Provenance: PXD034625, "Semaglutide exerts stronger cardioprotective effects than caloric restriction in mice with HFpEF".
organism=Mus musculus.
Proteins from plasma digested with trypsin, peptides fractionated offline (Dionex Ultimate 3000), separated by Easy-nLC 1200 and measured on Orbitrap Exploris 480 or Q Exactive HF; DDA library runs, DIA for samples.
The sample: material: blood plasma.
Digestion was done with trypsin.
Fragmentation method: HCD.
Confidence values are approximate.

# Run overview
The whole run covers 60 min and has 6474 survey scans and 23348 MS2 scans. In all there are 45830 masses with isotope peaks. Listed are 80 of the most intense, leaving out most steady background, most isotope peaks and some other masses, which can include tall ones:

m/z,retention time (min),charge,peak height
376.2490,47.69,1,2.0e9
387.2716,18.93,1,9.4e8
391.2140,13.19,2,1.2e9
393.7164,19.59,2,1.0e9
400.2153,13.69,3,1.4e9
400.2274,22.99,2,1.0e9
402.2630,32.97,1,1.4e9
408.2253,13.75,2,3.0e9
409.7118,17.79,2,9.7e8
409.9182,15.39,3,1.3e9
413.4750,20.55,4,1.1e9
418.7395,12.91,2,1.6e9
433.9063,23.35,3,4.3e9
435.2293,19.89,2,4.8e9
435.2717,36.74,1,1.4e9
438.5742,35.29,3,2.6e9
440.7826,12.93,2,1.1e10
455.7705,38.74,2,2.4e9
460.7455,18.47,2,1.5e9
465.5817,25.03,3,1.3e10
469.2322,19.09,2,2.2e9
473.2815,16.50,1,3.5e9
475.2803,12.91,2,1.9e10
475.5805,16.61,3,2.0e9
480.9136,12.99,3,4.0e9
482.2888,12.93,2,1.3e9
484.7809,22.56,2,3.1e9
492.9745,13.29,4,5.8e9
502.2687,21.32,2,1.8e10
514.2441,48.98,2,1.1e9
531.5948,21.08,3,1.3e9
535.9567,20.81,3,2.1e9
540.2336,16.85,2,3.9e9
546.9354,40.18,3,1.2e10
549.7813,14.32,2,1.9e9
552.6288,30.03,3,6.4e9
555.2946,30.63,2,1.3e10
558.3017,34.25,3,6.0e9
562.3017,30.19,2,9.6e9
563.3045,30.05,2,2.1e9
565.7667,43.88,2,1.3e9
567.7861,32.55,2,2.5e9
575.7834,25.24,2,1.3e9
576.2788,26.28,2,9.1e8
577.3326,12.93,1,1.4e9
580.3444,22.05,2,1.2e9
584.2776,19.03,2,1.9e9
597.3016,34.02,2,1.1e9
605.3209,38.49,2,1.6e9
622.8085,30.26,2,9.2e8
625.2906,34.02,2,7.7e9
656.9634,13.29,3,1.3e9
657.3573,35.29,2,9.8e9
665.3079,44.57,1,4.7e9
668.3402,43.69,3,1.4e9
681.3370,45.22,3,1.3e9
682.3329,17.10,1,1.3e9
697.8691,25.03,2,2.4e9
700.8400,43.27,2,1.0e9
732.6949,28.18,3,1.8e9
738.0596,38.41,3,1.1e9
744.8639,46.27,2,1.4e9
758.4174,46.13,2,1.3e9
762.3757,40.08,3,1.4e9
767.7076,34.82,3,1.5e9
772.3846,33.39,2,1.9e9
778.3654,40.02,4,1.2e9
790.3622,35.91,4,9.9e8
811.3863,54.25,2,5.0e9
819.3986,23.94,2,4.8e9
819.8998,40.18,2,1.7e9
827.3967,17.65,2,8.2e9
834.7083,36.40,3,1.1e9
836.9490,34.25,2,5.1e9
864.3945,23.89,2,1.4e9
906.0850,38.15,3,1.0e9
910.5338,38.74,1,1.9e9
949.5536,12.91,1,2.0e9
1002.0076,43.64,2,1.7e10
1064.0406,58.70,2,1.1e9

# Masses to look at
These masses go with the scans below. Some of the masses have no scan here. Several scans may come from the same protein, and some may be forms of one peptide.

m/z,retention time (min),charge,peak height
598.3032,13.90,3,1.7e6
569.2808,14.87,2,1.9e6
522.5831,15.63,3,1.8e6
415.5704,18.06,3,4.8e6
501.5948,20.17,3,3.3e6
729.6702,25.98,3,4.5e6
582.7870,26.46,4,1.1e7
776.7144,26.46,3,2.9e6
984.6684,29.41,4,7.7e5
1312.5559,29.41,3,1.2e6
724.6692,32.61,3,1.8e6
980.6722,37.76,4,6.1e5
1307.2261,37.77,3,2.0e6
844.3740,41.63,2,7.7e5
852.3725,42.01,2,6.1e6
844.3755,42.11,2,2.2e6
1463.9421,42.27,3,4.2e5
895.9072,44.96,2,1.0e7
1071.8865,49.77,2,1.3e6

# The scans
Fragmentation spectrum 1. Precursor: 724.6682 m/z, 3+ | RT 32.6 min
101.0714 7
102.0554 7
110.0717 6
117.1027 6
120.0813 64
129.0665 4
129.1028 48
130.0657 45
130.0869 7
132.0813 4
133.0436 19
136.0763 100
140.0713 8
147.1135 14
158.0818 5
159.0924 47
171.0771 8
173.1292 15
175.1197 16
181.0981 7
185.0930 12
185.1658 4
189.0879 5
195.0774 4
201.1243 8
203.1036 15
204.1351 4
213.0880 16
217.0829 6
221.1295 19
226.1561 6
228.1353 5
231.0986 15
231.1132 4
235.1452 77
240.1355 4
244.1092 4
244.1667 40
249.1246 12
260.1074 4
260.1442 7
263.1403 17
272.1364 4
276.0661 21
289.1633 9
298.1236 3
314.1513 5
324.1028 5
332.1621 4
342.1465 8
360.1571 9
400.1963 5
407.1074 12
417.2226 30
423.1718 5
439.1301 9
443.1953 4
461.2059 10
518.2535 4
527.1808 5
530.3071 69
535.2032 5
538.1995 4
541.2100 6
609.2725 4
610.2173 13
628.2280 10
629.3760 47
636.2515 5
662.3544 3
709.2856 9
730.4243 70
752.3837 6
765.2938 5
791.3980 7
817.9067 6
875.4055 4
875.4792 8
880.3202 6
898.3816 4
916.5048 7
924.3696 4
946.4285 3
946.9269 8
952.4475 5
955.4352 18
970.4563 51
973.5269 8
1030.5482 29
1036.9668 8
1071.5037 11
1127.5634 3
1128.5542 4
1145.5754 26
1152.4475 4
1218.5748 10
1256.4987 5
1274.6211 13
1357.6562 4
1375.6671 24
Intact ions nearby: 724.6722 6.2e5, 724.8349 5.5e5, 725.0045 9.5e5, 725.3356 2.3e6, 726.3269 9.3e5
Proposed peptide: VYC(cam)DMKTEN(deam)GGWTVIQNR, almost certain, 99%
From: Fibrinogen beta chain (Fgb, Q8K0E8)
Ion assignments:
136.0763,Imm-Y
235.1452,a2
730.4243,y6
530.3071,y4
159.0924,Imm-W
629.3760,y5
417.2226,y3
1030.5482,y9
1145.5754,y10
1375.6671,y12
276.0661,internal-C(cam)D
133.0436,Imm-C(cam)
955.4352,y16++
263.1403,b2
213.0880,internal-TE-H2O
175.1197,y1
203.1036,internal-TE-CO
173.1292,internal-TV-CO
231.0986,internal-TE
1274.6211,y11
407.1074,internal-C(cam)DM
289.1633,y2
439.1301,internal-YC(cam)D
1036.9668,y17++
973.5269,y8
201.1243,internal-TV
946.9269,y16-NH3++
260.1442,internal-MK
916.5048,y7
102.0554,Imm-E
101.0714,Imm-Q
752.3837,y13++
817.9067,y14++
400.1963,y3-NH3
423.1718,b3
535.2032,internal-C(cam)DMK
1256.4987,b11
324.1028,internal-YC(cam)
1357.6562,y12-H2O
272.1364,y2-NH3
538.1995,b4
898.3816,b7
244.1092,internal-GW
1128.5542,y10-NH3
946.4285,y16-H2O++
1127.5634,y10-H2O

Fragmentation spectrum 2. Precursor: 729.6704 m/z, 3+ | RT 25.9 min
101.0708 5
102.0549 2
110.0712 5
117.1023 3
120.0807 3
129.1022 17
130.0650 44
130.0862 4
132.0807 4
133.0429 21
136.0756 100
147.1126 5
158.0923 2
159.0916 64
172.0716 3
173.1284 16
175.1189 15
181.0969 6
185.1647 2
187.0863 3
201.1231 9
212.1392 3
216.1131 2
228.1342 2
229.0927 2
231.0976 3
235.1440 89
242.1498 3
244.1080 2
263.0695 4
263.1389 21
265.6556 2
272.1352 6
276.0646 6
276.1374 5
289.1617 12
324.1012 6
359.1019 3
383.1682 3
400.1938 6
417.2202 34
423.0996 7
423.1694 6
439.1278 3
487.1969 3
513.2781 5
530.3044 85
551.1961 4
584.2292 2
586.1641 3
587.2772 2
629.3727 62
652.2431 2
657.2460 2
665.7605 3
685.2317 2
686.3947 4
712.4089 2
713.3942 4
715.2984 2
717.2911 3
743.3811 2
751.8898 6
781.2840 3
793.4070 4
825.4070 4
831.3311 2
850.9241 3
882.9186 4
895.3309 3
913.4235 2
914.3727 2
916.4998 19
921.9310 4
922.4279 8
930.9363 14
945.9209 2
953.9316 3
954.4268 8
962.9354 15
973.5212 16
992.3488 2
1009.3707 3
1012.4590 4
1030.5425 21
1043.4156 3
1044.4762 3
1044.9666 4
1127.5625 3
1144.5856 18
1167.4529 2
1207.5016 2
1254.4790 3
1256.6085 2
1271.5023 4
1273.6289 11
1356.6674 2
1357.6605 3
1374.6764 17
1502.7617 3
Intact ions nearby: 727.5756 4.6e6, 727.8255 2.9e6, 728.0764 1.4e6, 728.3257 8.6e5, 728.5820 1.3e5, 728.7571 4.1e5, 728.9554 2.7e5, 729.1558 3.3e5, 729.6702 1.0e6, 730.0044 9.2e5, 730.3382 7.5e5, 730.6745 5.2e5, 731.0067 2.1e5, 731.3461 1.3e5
Relative to scan 1, this peptide measures about 15.01 Da heavier. The peaks in common include scan 1's y1, y2, y3, y4, y5, y7, y8 and y9. Shifted by that mass, divided by the ion's charge: that scan's b11 to 1271.5023, y14++ to 825.4070, y16++ to 962.9354, y17++ to 1044.4762.
Proposed peptide: VYC(cam)DM(ox)KTENGGWTVIQNR, almost certain, 99%
From: Fibrinogen beta chain (Fgb, Q8K0E8)
Ion assignments:
136.0756,Imm-Y
235.1440,a2
530.3044,y4
159.0916,Imm-W
629.3727,y5
417.2202,y3
263.1389,b2
133.0429,Imm-C(cam)
1030.5425,y9
916.4998,y7
1144.5856,y10
1374.6764,y12
173.1284,internal-TV-CO
973.5212,y8
175.1189,y1
962.9354,y16++
930.9363,y16-CH4SO++
289.1617,y2
1273.6289,y11
201.1231,internal-TV
954.4268,y16-NH3++
423.0996,internal-C(cam)DM(ox)
751.8898,y13++
400.1938,y3-NH3
276.0646,internal-C(cam)D
272.1352,y2-NH3
324.1012,internal-YC(cam)
423.1694,b3
101.0708,Imm-Q
513.2781,y4-NH3
276.1374,internal-M(ox)K
825.4070,y14++
551.1961,internal-C(cam)DM(ox)K
882.9186,y15++
793.4070,y14-CH4SO++
1271.5023,b11
713.3942,y6-NH3
263.0695,internal-DM(ox)
1357.6605,y12-NH3
439.1278,internal-YC(cam)D
172.0716,internal-NG
1254.4790,b11-NH3
953.9316,y16-H2O++
242.1498,internal-IQ
586.1641,internal-YC(cam)DM(ox)
1043.4156,b8
1502.7617,y13
1127.5625,y10-NH3
850.9241,y15-CH4SO++
1044.4762,y17++
231.0976,internal-TE
685.2317,b5
102.0549,Imm-E
244.1080,internal-GW
1256.6085,y11-NH3
1207.5016,b11-CH4SO
1356.6674,y12-H2O
216.1131,internal-GW-CO
265.6556,y4++
158.0923,y1-NH3
743.3811,y13-NH3++
914.3727,b7
712.4089,y6-H2O
229.0927,internal-NGG

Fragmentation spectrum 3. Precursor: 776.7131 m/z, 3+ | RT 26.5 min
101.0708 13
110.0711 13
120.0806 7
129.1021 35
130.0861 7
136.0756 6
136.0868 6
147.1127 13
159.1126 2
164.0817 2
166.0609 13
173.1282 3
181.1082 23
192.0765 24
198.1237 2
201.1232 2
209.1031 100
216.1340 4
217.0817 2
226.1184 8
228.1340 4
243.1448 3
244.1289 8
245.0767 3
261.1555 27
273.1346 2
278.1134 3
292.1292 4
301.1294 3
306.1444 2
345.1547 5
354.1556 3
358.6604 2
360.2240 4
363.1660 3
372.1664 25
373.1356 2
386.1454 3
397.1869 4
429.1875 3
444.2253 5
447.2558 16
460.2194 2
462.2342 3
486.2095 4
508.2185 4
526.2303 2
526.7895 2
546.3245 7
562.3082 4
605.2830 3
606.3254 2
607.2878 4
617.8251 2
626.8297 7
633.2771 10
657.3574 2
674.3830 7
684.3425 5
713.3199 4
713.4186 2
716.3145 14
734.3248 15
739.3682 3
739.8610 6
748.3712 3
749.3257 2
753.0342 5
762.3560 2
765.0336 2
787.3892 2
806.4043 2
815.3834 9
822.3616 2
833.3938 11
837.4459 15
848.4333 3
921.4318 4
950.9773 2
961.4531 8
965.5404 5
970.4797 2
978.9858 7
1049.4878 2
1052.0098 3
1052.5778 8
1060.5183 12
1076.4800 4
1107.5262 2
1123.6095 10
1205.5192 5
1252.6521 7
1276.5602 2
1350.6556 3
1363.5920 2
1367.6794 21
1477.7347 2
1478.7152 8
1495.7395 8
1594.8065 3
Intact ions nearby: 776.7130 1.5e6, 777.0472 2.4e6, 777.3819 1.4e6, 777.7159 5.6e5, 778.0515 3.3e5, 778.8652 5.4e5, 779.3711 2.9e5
Proposed peptide: AHYGGFTVQN(deam)EASKYQVSVNK, almost certain, 99%
From: Fibrinogen beta chain (Fgb, Q8K0E8)
Ion assignments:
209.1031,b2
129.1021,y1-H2O
261.1555,y2
372.1664,b3
181.1082,a2
1367.6794,y12
447.2558,y4
837.4459,y7
734.3248,b7
716.3145,b7-H2O
110.0711,Imm-H
147.1127,y1
101.0708,Imm-Q
1060.5183,y19++
833.3938,b8
1123.6095,y10
633.2771,b6
815.3834,b8-H2O
961.4531,b9
1495.7395,y13
1052.5778,y9
244.1289,y2-NH3
1478.7152,y13-NH3
1252.6521,y11
674.3830,y6
626.8297,y11++
546.3245,y5
120.0806,Imm-F
978.9858,y18++
130.0861,y1-NH3
739.8610,y13-NH3++
136.0756,Imm-Y
753.0342,y20+++
965.5404,y8
684.3425,y12++
1205.5192,b11
360.2240,y3
216.1340,internal-SK
562.3082,y10++
486.2095,b5
292.1292,internal-YQ
1076.4800,b10
228.1340,internal-VQ
739.3682,y13-H2O++
1350.6556,y12-NH3
1052.0098,y19-NH3++
429.1875,b4
848.4333,y15++
605.2830,a6
363.1660,internal-GGFT
1594.8065,y14
278.1134,internal-YGG
301.1294,internal-HY
354.1556,b3-H2O
243.1448,y2-H2O
748.3712,y13++
245.0767,internal-N(deam)E
173.1282,internal-TV-CO
217.0817,internal-N(deam)E-CO
373.1356,internal-QN(deam)E
526.7895,y9++
1363.5920,b13
201.1232,internal-TV
1477.7347,y13-H2O
657.3574,y6-NH3
617.8251,y11-H2O++
306.1444,internal-GFT
1276.5602,b12
273.1346,internal-HY-CO
358.6604,b7-H2O++
970.4797,y18-NH3++
198.1237,internal-SK-H2O

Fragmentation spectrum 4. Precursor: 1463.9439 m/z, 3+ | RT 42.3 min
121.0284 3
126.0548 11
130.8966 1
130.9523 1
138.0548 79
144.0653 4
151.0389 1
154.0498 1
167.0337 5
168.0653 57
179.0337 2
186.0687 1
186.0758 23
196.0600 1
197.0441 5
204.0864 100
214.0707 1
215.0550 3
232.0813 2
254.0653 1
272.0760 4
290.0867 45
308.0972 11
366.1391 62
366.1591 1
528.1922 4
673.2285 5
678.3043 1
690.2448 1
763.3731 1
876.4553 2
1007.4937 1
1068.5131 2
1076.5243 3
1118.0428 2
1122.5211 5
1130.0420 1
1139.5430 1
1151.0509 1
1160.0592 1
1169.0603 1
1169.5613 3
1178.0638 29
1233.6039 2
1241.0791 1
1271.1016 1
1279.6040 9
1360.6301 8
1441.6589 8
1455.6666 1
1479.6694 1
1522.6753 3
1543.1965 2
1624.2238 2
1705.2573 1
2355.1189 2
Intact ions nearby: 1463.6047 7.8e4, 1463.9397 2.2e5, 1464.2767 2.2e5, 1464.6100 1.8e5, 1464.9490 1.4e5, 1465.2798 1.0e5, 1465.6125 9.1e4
Proposed peptide: YKGTAGNALMDGASQLVGEN(HexNAc4Hex5NeuGc2)R at M+1, highly likely, 90%
From: Fibrinogen beta chain (Fgb, Q8K0E8)
Ion assignments:
204.0864,HexNAc
138.0548,HexNAc fragment
366.1391,HexHexNAc
168.0653,HexNAc-2H2O
290.0867,NeuGc-H2O
1178.0638,Y1++
186.0758,HexNAc-H2O
308.0972,NeuGc
1279.6040,Y2++
1441.6589,Y4++
1360.6301,Y3++
1122.5211,b11
144.0653,HexNAc fragment
528.1922,Hex2HexNAc
1076.5243,Y0++
1522.6753,Y5++
2355.1189,Y1
876.4553,b9
1007.4937,b10
763.3731,b8

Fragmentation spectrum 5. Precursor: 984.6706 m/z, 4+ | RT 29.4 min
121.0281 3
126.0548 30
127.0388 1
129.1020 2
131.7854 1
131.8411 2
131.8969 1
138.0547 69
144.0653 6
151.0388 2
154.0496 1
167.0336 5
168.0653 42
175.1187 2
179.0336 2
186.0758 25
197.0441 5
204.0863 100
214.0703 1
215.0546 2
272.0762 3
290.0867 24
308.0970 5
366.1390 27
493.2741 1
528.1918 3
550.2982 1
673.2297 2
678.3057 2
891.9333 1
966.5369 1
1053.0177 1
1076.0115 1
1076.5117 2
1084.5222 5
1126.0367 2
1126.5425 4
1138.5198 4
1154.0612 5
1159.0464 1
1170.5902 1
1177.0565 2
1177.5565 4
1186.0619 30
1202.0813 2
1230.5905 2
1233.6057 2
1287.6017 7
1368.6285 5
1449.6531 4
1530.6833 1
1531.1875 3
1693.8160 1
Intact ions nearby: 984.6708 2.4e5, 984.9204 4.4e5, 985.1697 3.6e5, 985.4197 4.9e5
Proposed peptide: unassigned

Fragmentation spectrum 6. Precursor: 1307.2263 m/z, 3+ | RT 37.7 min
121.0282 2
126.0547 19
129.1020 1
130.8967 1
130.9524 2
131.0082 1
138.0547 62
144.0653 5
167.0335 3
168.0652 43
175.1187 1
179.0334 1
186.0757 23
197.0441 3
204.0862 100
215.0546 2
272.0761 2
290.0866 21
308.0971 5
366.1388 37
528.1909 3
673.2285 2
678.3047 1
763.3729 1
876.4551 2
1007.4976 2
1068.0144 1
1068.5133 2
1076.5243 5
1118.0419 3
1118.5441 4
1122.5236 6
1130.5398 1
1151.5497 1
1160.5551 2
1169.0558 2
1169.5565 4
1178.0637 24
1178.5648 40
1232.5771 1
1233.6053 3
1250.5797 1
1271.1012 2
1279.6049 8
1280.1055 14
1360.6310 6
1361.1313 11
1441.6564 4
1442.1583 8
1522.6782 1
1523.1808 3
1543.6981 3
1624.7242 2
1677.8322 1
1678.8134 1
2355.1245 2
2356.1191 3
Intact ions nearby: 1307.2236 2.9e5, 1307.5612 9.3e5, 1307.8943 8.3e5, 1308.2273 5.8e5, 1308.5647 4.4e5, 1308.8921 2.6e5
Proposed peptide: YKGTAGNALMDGASQLVGEN(HexNAc4Hex4NeuGc1)R, highly likely, 90%
From: Fibrinogen beta chain (Fgb, Q8K0E8)
Ion assignments:
204.0862,HexNAc
138.0547,HexNAc fragment
168.0652,HexNAc-2H2O
1178.5648,Y1++ isotope
366.1388,HexHexNAc
1178.0637,Y1++
186.0757,HexNAc-H2O
290.0866,NeuGc-H2O
1280.1055,Y2++ isotope
1361.1313,Y3++ isotope
1442.1583,Y4++ isotope
1279.6049,Y2++
1360.6310,Y3++
1122.5236,b11
308.0971,NeuGc
1076.5243,Y0++
144.0653,HexNAc fragment
1441.6564,Y4++
2356.1191,Y1 isotope
528.1909,Hex2HexNAc
1523.1808,Y5++ isotope
2355.1245,Y1
876.4551,b9
1007.4976,b10
175.1187,y1
1250.5797,b13
1232.5771,b13-H2O
1677.8322,b17
1522.6782,Y5++
763.3729,b8

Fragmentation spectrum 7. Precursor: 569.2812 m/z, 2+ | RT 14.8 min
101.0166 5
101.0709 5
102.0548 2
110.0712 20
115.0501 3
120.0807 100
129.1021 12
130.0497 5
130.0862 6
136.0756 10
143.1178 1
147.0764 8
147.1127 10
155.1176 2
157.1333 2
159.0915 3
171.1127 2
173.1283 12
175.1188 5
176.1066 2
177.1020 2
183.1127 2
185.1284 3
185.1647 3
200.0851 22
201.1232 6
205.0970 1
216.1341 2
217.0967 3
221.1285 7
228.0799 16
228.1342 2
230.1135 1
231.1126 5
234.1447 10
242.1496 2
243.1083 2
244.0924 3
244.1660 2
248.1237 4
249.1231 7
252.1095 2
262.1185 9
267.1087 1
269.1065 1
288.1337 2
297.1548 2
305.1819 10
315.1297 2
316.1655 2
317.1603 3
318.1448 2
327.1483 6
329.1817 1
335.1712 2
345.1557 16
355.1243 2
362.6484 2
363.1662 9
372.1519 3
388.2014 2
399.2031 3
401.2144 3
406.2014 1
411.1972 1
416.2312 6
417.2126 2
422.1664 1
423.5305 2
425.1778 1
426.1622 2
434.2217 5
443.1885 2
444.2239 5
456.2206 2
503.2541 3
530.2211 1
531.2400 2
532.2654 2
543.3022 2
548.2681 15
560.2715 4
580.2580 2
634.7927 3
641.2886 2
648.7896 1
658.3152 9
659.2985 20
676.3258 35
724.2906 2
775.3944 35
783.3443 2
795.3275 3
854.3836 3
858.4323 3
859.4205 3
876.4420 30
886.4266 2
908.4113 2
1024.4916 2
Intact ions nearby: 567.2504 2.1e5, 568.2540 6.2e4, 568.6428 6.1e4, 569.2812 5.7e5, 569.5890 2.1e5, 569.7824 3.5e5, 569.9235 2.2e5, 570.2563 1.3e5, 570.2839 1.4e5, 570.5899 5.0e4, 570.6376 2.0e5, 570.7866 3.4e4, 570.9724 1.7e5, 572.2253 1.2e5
Proposed peptide: GGFTVQNEASK, almost certain, 99%
From: Fibrinogen beta chain (Fgb, Q8K0E8)
Ion assignments:
120.0807,Imm-F
676.3258,y6
775.3944,y7
876.4420,y8
659.2985,y6-NH3
345.1557,b4-H2O
548.2681,y5
129.1021,y1-H2O
173.1283,internal-TV-CO
234.1447,y2
305.1819,y3
147.1127,y1
262.1185,b3
658.3152,y6-H2O
363.1662,b4
249.1231,internal-FT
221.1285,internal-FT-CO
130.0862,y1-NH3
201.1232,internal-TV
444.2239,b5-H2O
101.0709,Imm-Q
434.2217,y4
231.1126,internal-FT-H2O
560.2715,p-H2O++
858.4323,y8-H2O
115.0501,b2
859.4205,y8-NH3
503.2541,y9-H2O++
372.1519,internal-QNE
244.0924,internal-NE
183.1127,internal-TV-H2O
315.1297,internal-NEA
102.0548,Imm-E
243.1083,internal-QN
216.1341,y2-H2O
443.1885,internal-QNEA
177.1020,internal-GF-CO
228.1342,internal-VQ
335.1712,a4
388.2014,y7++
531.2400,y5-NH3
329.1817,internal-TVQ
205.0970,internal-GF

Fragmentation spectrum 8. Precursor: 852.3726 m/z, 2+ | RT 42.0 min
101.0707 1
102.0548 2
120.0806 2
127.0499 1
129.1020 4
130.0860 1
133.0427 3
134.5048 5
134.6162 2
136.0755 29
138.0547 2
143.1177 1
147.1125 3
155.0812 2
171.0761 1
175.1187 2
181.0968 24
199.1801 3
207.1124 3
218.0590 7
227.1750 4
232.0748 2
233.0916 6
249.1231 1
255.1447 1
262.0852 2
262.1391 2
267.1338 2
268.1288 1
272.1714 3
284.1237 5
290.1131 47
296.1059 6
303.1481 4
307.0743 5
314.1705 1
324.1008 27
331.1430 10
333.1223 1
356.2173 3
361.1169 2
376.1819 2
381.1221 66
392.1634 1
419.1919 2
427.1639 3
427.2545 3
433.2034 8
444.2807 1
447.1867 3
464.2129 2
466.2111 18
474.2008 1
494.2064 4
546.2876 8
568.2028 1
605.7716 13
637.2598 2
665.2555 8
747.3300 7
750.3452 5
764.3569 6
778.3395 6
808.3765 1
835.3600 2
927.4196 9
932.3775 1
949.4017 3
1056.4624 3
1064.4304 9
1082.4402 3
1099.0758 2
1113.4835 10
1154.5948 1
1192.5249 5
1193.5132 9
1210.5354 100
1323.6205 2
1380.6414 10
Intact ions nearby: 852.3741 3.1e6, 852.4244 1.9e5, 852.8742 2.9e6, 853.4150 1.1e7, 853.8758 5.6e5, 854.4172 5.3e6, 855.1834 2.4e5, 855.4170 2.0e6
Proposed peptide: YC(cam)GLPGEYW(diox)LGNDK, highly likely, 90%
From: Fibrinogen beta chain (Fgb, Q8K0E8)
Ion assignments:
1210.5354,y10
381.1221,b3
136.0755,Imm-Y
324.1008,b2
466.2111,a4
605.7716,y10++
331.1430,internal-C(cam)GL
1113.4835,y9
1380.6414,y12
927.4196,y7
1193.5132,y10-NH3
433.2034,y4
546.2876,y5
665.2555,internal-PGEYW(diox)
218.0590,internal-C(cam)G
747.3300,y6-NH3
764.3569,y6
778.3395,internal-PGEYW(diox)L
296.1059,a2
1192.5249,y10-H2O
284.1237,internal-PGE
494.2064,b4
129.1020,y1-H2O
447.1867,internal-PGEY
147.1125,y1
1056.4624,y8
133.0427,Imm-C(cam)
1323.6205,y11
102.0548,Imm-E
464.2129,y7++
376.1819,y3
155.0812,internal-PG
262.1391,y2
130.0860,y1-NH3
568.2028,internal-GEYW(diox)

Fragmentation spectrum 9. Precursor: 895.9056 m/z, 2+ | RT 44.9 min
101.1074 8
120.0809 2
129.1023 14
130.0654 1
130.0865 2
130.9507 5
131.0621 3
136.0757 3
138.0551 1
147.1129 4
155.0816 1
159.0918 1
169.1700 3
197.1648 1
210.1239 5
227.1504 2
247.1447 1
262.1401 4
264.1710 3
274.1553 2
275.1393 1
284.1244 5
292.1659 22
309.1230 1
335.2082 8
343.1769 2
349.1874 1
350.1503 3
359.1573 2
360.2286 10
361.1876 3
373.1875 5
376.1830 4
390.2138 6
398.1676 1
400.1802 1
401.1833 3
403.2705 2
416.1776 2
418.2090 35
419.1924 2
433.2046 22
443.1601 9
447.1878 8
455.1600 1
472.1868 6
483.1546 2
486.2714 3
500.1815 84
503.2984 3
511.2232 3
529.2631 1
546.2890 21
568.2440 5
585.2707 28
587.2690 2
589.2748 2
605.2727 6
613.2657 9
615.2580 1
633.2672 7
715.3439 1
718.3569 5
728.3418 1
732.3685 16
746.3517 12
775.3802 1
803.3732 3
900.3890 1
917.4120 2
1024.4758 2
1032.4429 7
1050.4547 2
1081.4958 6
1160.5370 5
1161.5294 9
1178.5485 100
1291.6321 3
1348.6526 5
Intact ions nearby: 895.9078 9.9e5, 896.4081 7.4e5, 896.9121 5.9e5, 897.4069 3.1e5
Relative to scan 8, this peptide measures about 87.07 Da heavier. The peaks in common include scan 8's y1, y2, y3, y4 and y5.
Proposed peptide: KYC(triox)GLPGEYWLGNDK, highly likely, 90%
From: Fibrinogen beta chain (Fgb, Q8K0E8)
Ion assignments:
1178.5485,y10
500.1815,b4
585.2707,a5
292.1659,b2
433.2046,y4
546.2890,y5
732.3685,y6
129.1023,y1-H2O
746.3517,internal-PGEYWL
613.2657,b5
443.1601,b3
1161.5294,y10-NH3
101.1074,a1
447.1878,internal-PGEY
633.2672,internal-PGEYW
472.1868,a4
1081.4958,y9
284.1244,internal-PGE
1348.6526,y12
1160.5370,y10-H2O
262.1401,y2
147.1129,y1
376.1830,y3
1291.6321,y11
136.0757,Imm-Y
264.1710,a2
350.1503,internal-YW
1024.4758,y8
130.0865,y1-NH3
483.1546,b4-NH3
274.1553,b2-H2O
416.1776,y4-NH3
359.1573,y3-NH3
400.1802,internal-LGND
529.2631,y5-NH3
275.1393,b2-NH3
715.3439,y6-NH3
155.0816,internal-PG
159.0918,Imm-W

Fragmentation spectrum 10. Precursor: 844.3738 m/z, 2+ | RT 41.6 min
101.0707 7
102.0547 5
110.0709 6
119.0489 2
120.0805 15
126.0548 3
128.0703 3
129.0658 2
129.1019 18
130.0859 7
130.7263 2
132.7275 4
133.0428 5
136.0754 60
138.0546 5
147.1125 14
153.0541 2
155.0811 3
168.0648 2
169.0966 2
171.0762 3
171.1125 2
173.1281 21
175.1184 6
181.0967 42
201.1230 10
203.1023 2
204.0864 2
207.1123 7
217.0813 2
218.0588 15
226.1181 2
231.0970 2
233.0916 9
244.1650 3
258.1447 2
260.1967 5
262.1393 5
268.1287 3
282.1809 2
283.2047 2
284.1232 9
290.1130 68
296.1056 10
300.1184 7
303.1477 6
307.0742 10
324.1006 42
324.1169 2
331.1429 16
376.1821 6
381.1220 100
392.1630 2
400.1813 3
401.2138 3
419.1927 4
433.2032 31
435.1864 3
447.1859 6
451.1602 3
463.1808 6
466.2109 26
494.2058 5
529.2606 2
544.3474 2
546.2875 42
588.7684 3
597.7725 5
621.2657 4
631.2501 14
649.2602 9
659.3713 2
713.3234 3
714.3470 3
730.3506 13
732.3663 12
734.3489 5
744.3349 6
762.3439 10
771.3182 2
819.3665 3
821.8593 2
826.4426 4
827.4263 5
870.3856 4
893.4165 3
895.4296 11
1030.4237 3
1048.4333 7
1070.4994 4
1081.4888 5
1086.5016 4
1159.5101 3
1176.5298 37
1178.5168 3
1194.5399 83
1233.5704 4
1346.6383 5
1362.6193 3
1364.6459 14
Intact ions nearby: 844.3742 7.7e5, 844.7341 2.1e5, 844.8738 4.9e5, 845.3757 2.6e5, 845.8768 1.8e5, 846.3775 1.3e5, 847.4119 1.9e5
Compared with scan 8, this peptide measures about 16.00 Da lighter. Recurring here: scan 8's b2, b3, b4, y1, y2, y3, y4 and y5. Moved by the same mass, divided by the ion's charge: that scan's y10 to 1194.5399, y10++ to 597.7725, y12 to 1364.6459.
Proposed peptide: YC(cam)GLP(ox)GEYWLGNDK, highly likely, 90%
From: Fibrinogen beta chain (Fgb, Q8K0E8)
Ion assignments:
381.1220,b3
1194.5399,y10
136.0754,Imm-Y
324.1006,b2
546.2875,y5
1176.5298,y10-H2O
433.2032,y4
466.2109,a4
129.1019,y1-H2O
331.1429,internal-C(cam)GL
218.0588,internal-C(cam)G
147.1125,y1
1364.6459,y12
732.3663,y6
895.4296,y7
296.1056,a2
762.3439,internal-P(ox)GEYWL
649.2602,internal-P(ox)GEYW
300.1184,internal-P(ox)GE
130.0859,y1-NH3
376.1821,y3
463.1808,internal-P(ox)GEY
494.2058,b4
1081.4888,y9
597.7725,y10++
262.1393,y2
133.0428,Imm-C(cam)
1346.6383,y12-H2O
102.0547,Imm-E
171.0762,internal-P(ox)G
400.1813,internal-LGND
588.7684,y10-H2O++
171.1125,internal-GL
529.2606,y5-NH3

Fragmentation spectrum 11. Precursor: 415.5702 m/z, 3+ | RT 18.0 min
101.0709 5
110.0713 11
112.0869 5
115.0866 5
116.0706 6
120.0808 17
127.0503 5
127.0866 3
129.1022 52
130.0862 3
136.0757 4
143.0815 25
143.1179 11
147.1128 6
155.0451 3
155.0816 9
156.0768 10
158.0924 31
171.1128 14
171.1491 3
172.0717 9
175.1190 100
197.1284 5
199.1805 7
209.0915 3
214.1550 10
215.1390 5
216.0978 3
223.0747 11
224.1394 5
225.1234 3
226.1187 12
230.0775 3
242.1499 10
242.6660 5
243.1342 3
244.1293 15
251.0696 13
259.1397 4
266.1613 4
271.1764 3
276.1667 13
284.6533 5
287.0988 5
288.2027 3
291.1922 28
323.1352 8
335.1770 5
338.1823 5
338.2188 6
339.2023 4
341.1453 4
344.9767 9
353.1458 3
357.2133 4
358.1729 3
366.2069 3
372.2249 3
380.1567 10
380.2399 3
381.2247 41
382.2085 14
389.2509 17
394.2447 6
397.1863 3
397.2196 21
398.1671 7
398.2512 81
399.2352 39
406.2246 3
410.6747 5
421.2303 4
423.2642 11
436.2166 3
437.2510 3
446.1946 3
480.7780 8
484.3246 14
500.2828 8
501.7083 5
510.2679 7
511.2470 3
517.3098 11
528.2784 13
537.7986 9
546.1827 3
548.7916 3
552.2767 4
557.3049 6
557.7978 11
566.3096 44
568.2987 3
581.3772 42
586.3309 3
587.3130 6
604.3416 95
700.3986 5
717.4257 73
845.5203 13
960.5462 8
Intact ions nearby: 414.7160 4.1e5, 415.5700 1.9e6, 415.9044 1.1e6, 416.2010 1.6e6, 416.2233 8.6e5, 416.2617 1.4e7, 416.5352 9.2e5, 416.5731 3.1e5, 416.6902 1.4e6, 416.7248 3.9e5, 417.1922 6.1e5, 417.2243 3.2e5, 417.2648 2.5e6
Proposed peptide: LGNDKISQLTR, almost certain, 99%
From: Fibrinogen beta chain (Fgb, Q8K0E8)
Ion assignments:
175.1190,y1
604.3416,y5
717.4257,y6
566.3096,y10++
158.0924,y1-NH3
389.2509,y3
244.1293,internal-DK
171.1128,b2
276.1667,y2
845.5203,y7
528.2784,b5
557.7978,y10-NH3++
517.3098,y4
423.2642,y7++
143.1179,a2
214.1550,internal-QL-CO
242.1499,internal-QL
172.0717,internal-GN
537.7986,y9++
500.2828,y4-NH3
960.5462,y8
480.7780,y8++
510.2679,b5-H2O
557.3049,y10-H2O++
587.3130,y5-NH3
700.3986,y6-NH3
101.0709,Imm-Q
197.1284,internal-LT-H2O
112.0869,Imm-R-NH3
215.1390,internal-LT
287.0988,internal-GND
357.2133,internal-DKI
259.1397,y2-NH3
216.0978,internal-SQ
586.3309,y5-H2O
230.0775,internal-ND
372.2249,y3-NH3
358.1729,internal-NDK
511.2470,b5-NH3

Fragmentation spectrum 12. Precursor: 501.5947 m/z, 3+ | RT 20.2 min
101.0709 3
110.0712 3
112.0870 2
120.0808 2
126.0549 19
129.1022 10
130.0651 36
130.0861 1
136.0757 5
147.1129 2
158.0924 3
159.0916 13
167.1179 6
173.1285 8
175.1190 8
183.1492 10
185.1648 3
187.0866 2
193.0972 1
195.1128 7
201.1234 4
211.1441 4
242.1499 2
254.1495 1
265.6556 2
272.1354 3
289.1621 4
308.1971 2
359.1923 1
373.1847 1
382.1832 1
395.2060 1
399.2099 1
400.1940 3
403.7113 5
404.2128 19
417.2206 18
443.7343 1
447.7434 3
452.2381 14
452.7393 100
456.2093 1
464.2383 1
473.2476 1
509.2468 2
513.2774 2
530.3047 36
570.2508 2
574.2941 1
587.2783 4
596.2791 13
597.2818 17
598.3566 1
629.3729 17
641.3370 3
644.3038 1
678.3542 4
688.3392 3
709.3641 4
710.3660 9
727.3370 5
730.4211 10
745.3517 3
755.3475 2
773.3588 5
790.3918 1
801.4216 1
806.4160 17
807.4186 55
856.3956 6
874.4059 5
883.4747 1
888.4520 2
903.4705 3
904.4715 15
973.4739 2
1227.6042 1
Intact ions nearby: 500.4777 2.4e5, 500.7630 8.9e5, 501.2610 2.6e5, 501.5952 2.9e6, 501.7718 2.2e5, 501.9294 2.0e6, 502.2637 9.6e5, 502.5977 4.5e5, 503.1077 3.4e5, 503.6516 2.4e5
Compared with scan 1, the neutral mass is about 669.22 Da lighter. Shared peaks include scan 1's y1, y2, y3, y4, y5 and y6. Shifted by that mass: scan 1's b11 to 587.2783 (b6 here).
Proposed peptide: KTENGGWTVIQNR, almost certain, 99%
From: Fibrinogen beta chain (Fgb, Q8K0E8)
Ion assignments:
530.3047,y4
417.2206,y3
629.3729,y5
159.0916,Imm-W
730.4211,y6
175.1190,y1
856.3956,b8-H2O
773.3588,b7
874.4059,b8
289.1621,y2
587.2783,b6
158.0924,y1-NH3
400.1940,y3-NH3
272.1354,y2-NH3
101.0709,Imm-Q
570.2508,b6-NH3
265.6556,y4++
973.4739,b9
513.2774,y4-NH3
112.0870,Imm-R-NH3
755.3475,b7-H2O
399.2099,y3-H2O
359.1923,b3
456.2093,b4-NH3

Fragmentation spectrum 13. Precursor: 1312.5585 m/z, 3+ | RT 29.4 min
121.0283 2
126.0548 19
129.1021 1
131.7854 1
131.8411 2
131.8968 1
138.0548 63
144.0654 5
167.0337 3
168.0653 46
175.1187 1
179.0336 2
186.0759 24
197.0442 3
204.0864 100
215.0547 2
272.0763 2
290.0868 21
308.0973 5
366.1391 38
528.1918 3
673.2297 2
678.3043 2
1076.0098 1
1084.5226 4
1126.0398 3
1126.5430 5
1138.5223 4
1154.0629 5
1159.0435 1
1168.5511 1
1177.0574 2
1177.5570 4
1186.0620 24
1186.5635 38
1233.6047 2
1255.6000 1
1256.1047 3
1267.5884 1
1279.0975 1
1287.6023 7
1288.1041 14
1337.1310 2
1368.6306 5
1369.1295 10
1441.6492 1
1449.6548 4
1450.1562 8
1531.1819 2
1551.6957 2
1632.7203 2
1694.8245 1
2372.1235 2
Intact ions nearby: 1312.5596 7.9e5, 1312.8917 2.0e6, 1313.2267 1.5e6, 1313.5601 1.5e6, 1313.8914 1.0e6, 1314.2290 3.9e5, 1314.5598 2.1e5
Proposed peptide: unassigned

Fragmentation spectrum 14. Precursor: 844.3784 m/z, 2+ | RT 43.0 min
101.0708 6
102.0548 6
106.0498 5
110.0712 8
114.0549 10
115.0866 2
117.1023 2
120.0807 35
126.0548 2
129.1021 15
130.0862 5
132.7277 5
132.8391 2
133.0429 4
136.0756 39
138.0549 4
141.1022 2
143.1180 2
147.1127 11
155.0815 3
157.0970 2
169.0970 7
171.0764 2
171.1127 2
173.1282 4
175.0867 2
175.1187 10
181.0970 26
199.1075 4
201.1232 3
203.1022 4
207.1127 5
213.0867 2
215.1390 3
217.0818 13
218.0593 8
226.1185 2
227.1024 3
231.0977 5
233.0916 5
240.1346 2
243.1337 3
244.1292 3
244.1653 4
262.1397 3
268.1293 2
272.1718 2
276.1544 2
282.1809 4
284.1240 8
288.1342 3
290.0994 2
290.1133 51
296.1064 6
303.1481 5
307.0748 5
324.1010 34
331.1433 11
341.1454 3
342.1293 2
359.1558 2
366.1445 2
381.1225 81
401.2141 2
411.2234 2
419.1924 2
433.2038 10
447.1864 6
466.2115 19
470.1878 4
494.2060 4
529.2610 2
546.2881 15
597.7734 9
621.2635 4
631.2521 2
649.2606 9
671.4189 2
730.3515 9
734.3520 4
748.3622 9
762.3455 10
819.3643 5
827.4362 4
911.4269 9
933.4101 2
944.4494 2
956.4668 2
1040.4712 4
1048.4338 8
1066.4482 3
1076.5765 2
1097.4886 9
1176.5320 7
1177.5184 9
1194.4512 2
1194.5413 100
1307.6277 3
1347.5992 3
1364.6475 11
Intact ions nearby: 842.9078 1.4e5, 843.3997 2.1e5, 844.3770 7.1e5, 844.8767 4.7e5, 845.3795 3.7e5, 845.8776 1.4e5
Same precursor as scan 10. A modification may sit on another residue here, which would move the fragments between the two sites. Recurring here: that scan's b4, y1, y2, y4, y5, y10, y10++ and y12.
Proposed peptide: YC(cam)GLPGEYW(ox)LGNDK, highly likely, 90%
From: Fibrinogen beta chain (Fgb, Q8K0E8)
Ion assignments:
1194.5413,y10
381.1225,b3
136.0756,Imm-Y
324.1010,b2
466.2115,a4
129.1021,y1-H2O
546.2881,y5
331.1433,internal-C(cam)GL
1364.6475,y12
147.1127,y1
433.2038,y4
762.3455,internal-PGEYW(ox)L
597.7734,y10++
1097.4886,y9
748.3622,y6
1177.5184,y10-NH3
911.4269,y7
730.3515,y6-H2O
649.2606,internal-PGEYW(ox)
284.1240,internal-PGE
218.0593,internal-C(cam)G
1176.5320,y10-H2O
447.1864,internal-PGEY
296.1064,a2
102.0548,Imm-E
130.0862,y1-NH3
133.0429,Imm-C(cam)
494.2060,b4
1040.4712,y8
244.1292,y2-H2O
1307.6277,y11
155.0815,internal-PG
262.1397,y2
171.1127,internal-GL
366.1445,internal-YW(ox)
529.2610,y5-NH3
359.1558,y3-NH3
143.1180,internal-GL-CO

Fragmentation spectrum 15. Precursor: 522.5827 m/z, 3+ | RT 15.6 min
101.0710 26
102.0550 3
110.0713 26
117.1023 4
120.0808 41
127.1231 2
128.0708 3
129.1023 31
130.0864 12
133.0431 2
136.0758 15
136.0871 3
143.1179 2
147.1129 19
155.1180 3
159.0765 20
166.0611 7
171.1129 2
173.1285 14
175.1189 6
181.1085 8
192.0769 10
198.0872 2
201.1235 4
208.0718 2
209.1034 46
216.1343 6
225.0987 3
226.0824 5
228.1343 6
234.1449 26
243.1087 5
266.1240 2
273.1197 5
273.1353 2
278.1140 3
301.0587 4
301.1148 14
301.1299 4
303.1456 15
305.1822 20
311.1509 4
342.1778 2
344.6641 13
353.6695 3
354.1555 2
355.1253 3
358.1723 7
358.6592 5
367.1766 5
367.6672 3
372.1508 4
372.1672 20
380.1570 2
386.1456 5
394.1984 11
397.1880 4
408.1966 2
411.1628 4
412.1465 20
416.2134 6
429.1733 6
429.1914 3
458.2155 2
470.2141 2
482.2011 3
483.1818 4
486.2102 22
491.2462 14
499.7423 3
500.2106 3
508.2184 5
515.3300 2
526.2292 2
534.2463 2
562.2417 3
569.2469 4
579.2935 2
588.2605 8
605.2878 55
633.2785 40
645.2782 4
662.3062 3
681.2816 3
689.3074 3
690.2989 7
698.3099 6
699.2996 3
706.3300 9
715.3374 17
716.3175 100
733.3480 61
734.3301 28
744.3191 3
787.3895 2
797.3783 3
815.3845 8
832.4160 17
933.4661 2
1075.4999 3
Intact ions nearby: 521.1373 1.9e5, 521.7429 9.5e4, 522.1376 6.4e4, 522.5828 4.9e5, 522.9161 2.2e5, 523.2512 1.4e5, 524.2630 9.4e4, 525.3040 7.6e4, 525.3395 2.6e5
Compared with scan 7, this peptide measures about 428.18 Da heavier. The peaks in common include scan 7's y1, y2 and y3.
Proposed peptide: AHYGGFTVQNE(cam)ASK, highly likely, 90%
From: Fibrinogen beta chain (Fgb, Q8K0E8)
Ion assignments:
716.3175,b7-H2O
733.3480,y6
605.2878,y5
209.1034,b2
120.0808,Imm-F
633.2785,b6
129.1023,y1-H2O
734.3301,b7
101.0710,Imm-Q
110.0713,Imm-H
234.1449,y2
486.2102,b5
159.0765,internal-AS
372.1672,b3
305.1822,y3
147.1129,y1
832.4160,y7
715.3374,y6-H2O
303.1456,y5++
136.0758,Imm-Y
491.2462,y4
173.1285,internal-TV-CO
301.1148,internal-NE(cam)
130.0864,y1-NH3
706.3300,a7
181.1085,a2
588.2605,y5-NH3
815.3845,b8-H2O
358.1723,y6-H2O++
216.1343,y2-H2O
429.1733,internal-QNE(cam)
228.1343,internal-VQ
358.6592,b7-H2O++
243.1087,internal-QN
273.1197,internal-NE(cam)-CO
367.1766,y6++
372.1508,internal-NE(cam)A
201.1235,internal-TV
411.1628,internal-QNE(cam)-H2O
301.1299,internal-HY
278.1140,internal-YGG
367.6672,b7++
429.1914,b4
500.2106,internal-QNE(cam)A
1075.4999,b10
933.4661,y8
408.1966,b8-H2O++
273.1353,internal-HY-CO
342.1778,internal-VQN
354.1555,b3-H2O
458.2155,a5

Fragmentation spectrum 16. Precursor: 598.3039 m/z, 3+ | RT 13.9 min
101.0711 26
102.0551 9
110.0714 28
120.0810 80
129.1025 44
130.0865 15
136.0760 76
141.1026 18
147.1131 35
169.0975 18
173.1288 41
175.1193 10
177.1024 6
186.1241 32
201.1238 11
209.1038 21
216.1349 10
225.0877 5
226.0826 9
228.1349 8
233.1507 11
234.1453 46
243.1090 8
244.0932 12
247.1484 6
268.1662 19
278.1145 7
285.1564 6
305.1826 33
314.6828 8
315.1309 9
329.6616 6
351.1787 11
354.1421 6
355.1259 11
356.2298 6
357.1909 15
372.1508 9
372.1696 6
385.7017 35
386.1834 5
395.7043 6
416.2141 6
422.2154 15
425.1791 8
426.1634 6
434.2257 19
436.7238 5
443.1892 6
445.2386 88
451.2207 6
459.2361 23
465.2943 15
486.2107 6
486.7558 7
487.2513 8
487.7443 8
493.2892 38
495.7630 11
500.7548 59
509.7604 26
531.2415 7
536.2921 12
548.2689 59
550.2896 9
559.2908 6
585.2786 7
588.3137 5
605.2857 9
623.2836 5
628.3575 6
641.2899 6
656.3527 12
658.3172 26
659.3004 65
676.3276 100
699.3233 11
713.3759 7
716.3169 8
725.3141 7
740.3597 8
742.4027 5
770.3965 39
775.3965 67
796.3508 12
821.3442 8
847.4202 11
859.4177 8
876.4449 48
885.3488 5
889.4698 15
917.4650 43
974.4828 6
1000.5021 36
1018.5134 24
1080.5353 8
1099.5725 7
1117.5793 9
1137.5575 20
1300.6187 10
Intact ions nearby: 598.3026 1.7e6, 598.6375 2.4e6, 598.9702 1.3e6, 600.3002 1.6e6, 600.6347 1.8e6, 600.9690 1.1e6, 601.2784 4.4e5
Relative to scan 15, the neutral mass is about 227.16 Da heavier. Shared peaks include scan 15's y1, y2 and y3. Moved by the same mass: scan 15's b4 to 656.3527 (b5 here), b5 to 713.3759 (b6 here).
Proposed peptide: (cam)-VKAHYGGFTVQNEASK, about even, 55%; VK(cam)AHYGGFTVQNEASK, less likely, 15%
Localization is not certain.
From: Fibrinogen beta chain (Fgb, Q8K0E8), if the peptide is right
Ion assignments, taking the likeliest candidate:
676.3276,y6
120.0810,Imm-F
136.0760,Imm-Y
775.3965,y7
659.3004,y6-NH3
548.2689,y5
500.7548,b9-H2O++
876.4449,y8
234.1453,y2
129.1025,a1
917.4650,b8
173.1288,internal-TV-CO
770.3965,b7
493.2892,b4
1000.5021,b9-H2O
147.1131,y1
385.7017,b7++
305.1826,y3
110.0714,Imm-H
509.7604,b9++
101.0711,Imm-Q
658.3172,y6-H2O
1018.5134,b9
459.2361,b8++
209.1038,y4-NH3++
1137.5575,y11
434.2257,y4
268.1662,b2-NH3
357.1909,b6++
465.2943,a4
130.0865,y1-NH3
889.4698,a8
244.0932,internal-NE
656.3527,b5
201.1238,internal-TV
1300.6187,y12
216.1349,y2-H2O
226.0826,internal-NE-H2O
372.1508,internal-QNE
550.2896,b10-H2O++
102.0551,Imm-E
1117.5793,b10
315.1309,internal-NEA
228.1349,internal-VQ
1080.5353,y10
859.4177,y8-NH3
243.1090,internal-QN
278.1145,internal-YGG
531.2415,y5-NH3
713.3759,b6
1099.5725,b10-H2O
628.3575,a5
247.1484,b4++
416.2141,y4-H2O
354.1421,internal-QNE-H2O
372.1696,internal-AHY
329.6616,y6-H2O++
356.2298,b3
559.2908,b10++
443.1892,internal-QNEA
742.4027,a7

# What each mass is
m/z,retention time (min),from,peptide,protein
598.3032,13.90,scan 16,(cam)-VKAHYGGFTVQNEASK (uncertain),"Fgb, if the peptide is right"
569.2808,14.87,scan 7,GGFTVQNEASK,Fgb
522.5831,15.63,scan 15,AHYGGFTVQNE(cam)ASK,Fgb
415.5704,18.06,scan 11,LGNDKISQLTR,Fgb
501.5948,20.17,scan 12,KTENGGWTVIQNR,Fgb
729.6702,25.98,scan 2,VYC(cam)DM(ox)KTENGGWTVIQNR,Fgb
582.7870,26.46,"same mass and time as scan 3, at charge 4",AHYGGFTVQN(deam)EASKYQVSVNK,Fgb
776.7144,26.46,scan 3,AHYGGFTVQN(deam)EASKYQVSVNK,Fgb
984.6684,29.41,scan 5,unlabelled,-
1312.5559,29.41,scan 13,unlabelled,-
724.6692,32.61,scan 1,VYC(cam)DMKTEN(deam)GGWTVIQNR,Fgb
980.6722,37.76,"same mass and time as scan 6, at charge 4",YKGTAGNALMDGASQLVGEN(HexNAc4Hex4NeuGc1)R,Fgb
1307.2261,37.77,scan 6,YKGTAGNALMDGASQLVGEN(HexNAc4Hex4NeuGc1)R,Fgb
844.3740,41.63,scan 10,YC(cam)GLP(ox)GEYWLGNDK,Fgb
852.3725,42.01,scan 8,YC(cam)GLPGEYW(diox)LGNDK,Fgb
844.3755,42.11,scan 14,YC(cam)GLPGEYW(ox)LGNDK,Fgb
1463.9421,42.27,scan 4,YKGTAGNALMDGASQLVGEN(HexNAc4Hex5NeuGc2)R at M+1,Fgb
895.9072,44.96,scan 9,KYC(triox)GLPGEYWLGNDK,Fgb
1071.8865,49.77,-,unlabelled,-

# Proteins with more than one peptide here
- Scans 1, 2, 3, 4, 6, 7, 8, 9, 10, 11, 12, 14 and 15: 9 peptides of Fibrinogen beta chain (Fgb, Q8K0E8). These scans cover residues 258-275, 304-324 and 344-385 of its 481 residues. Scan 16 may belong here too.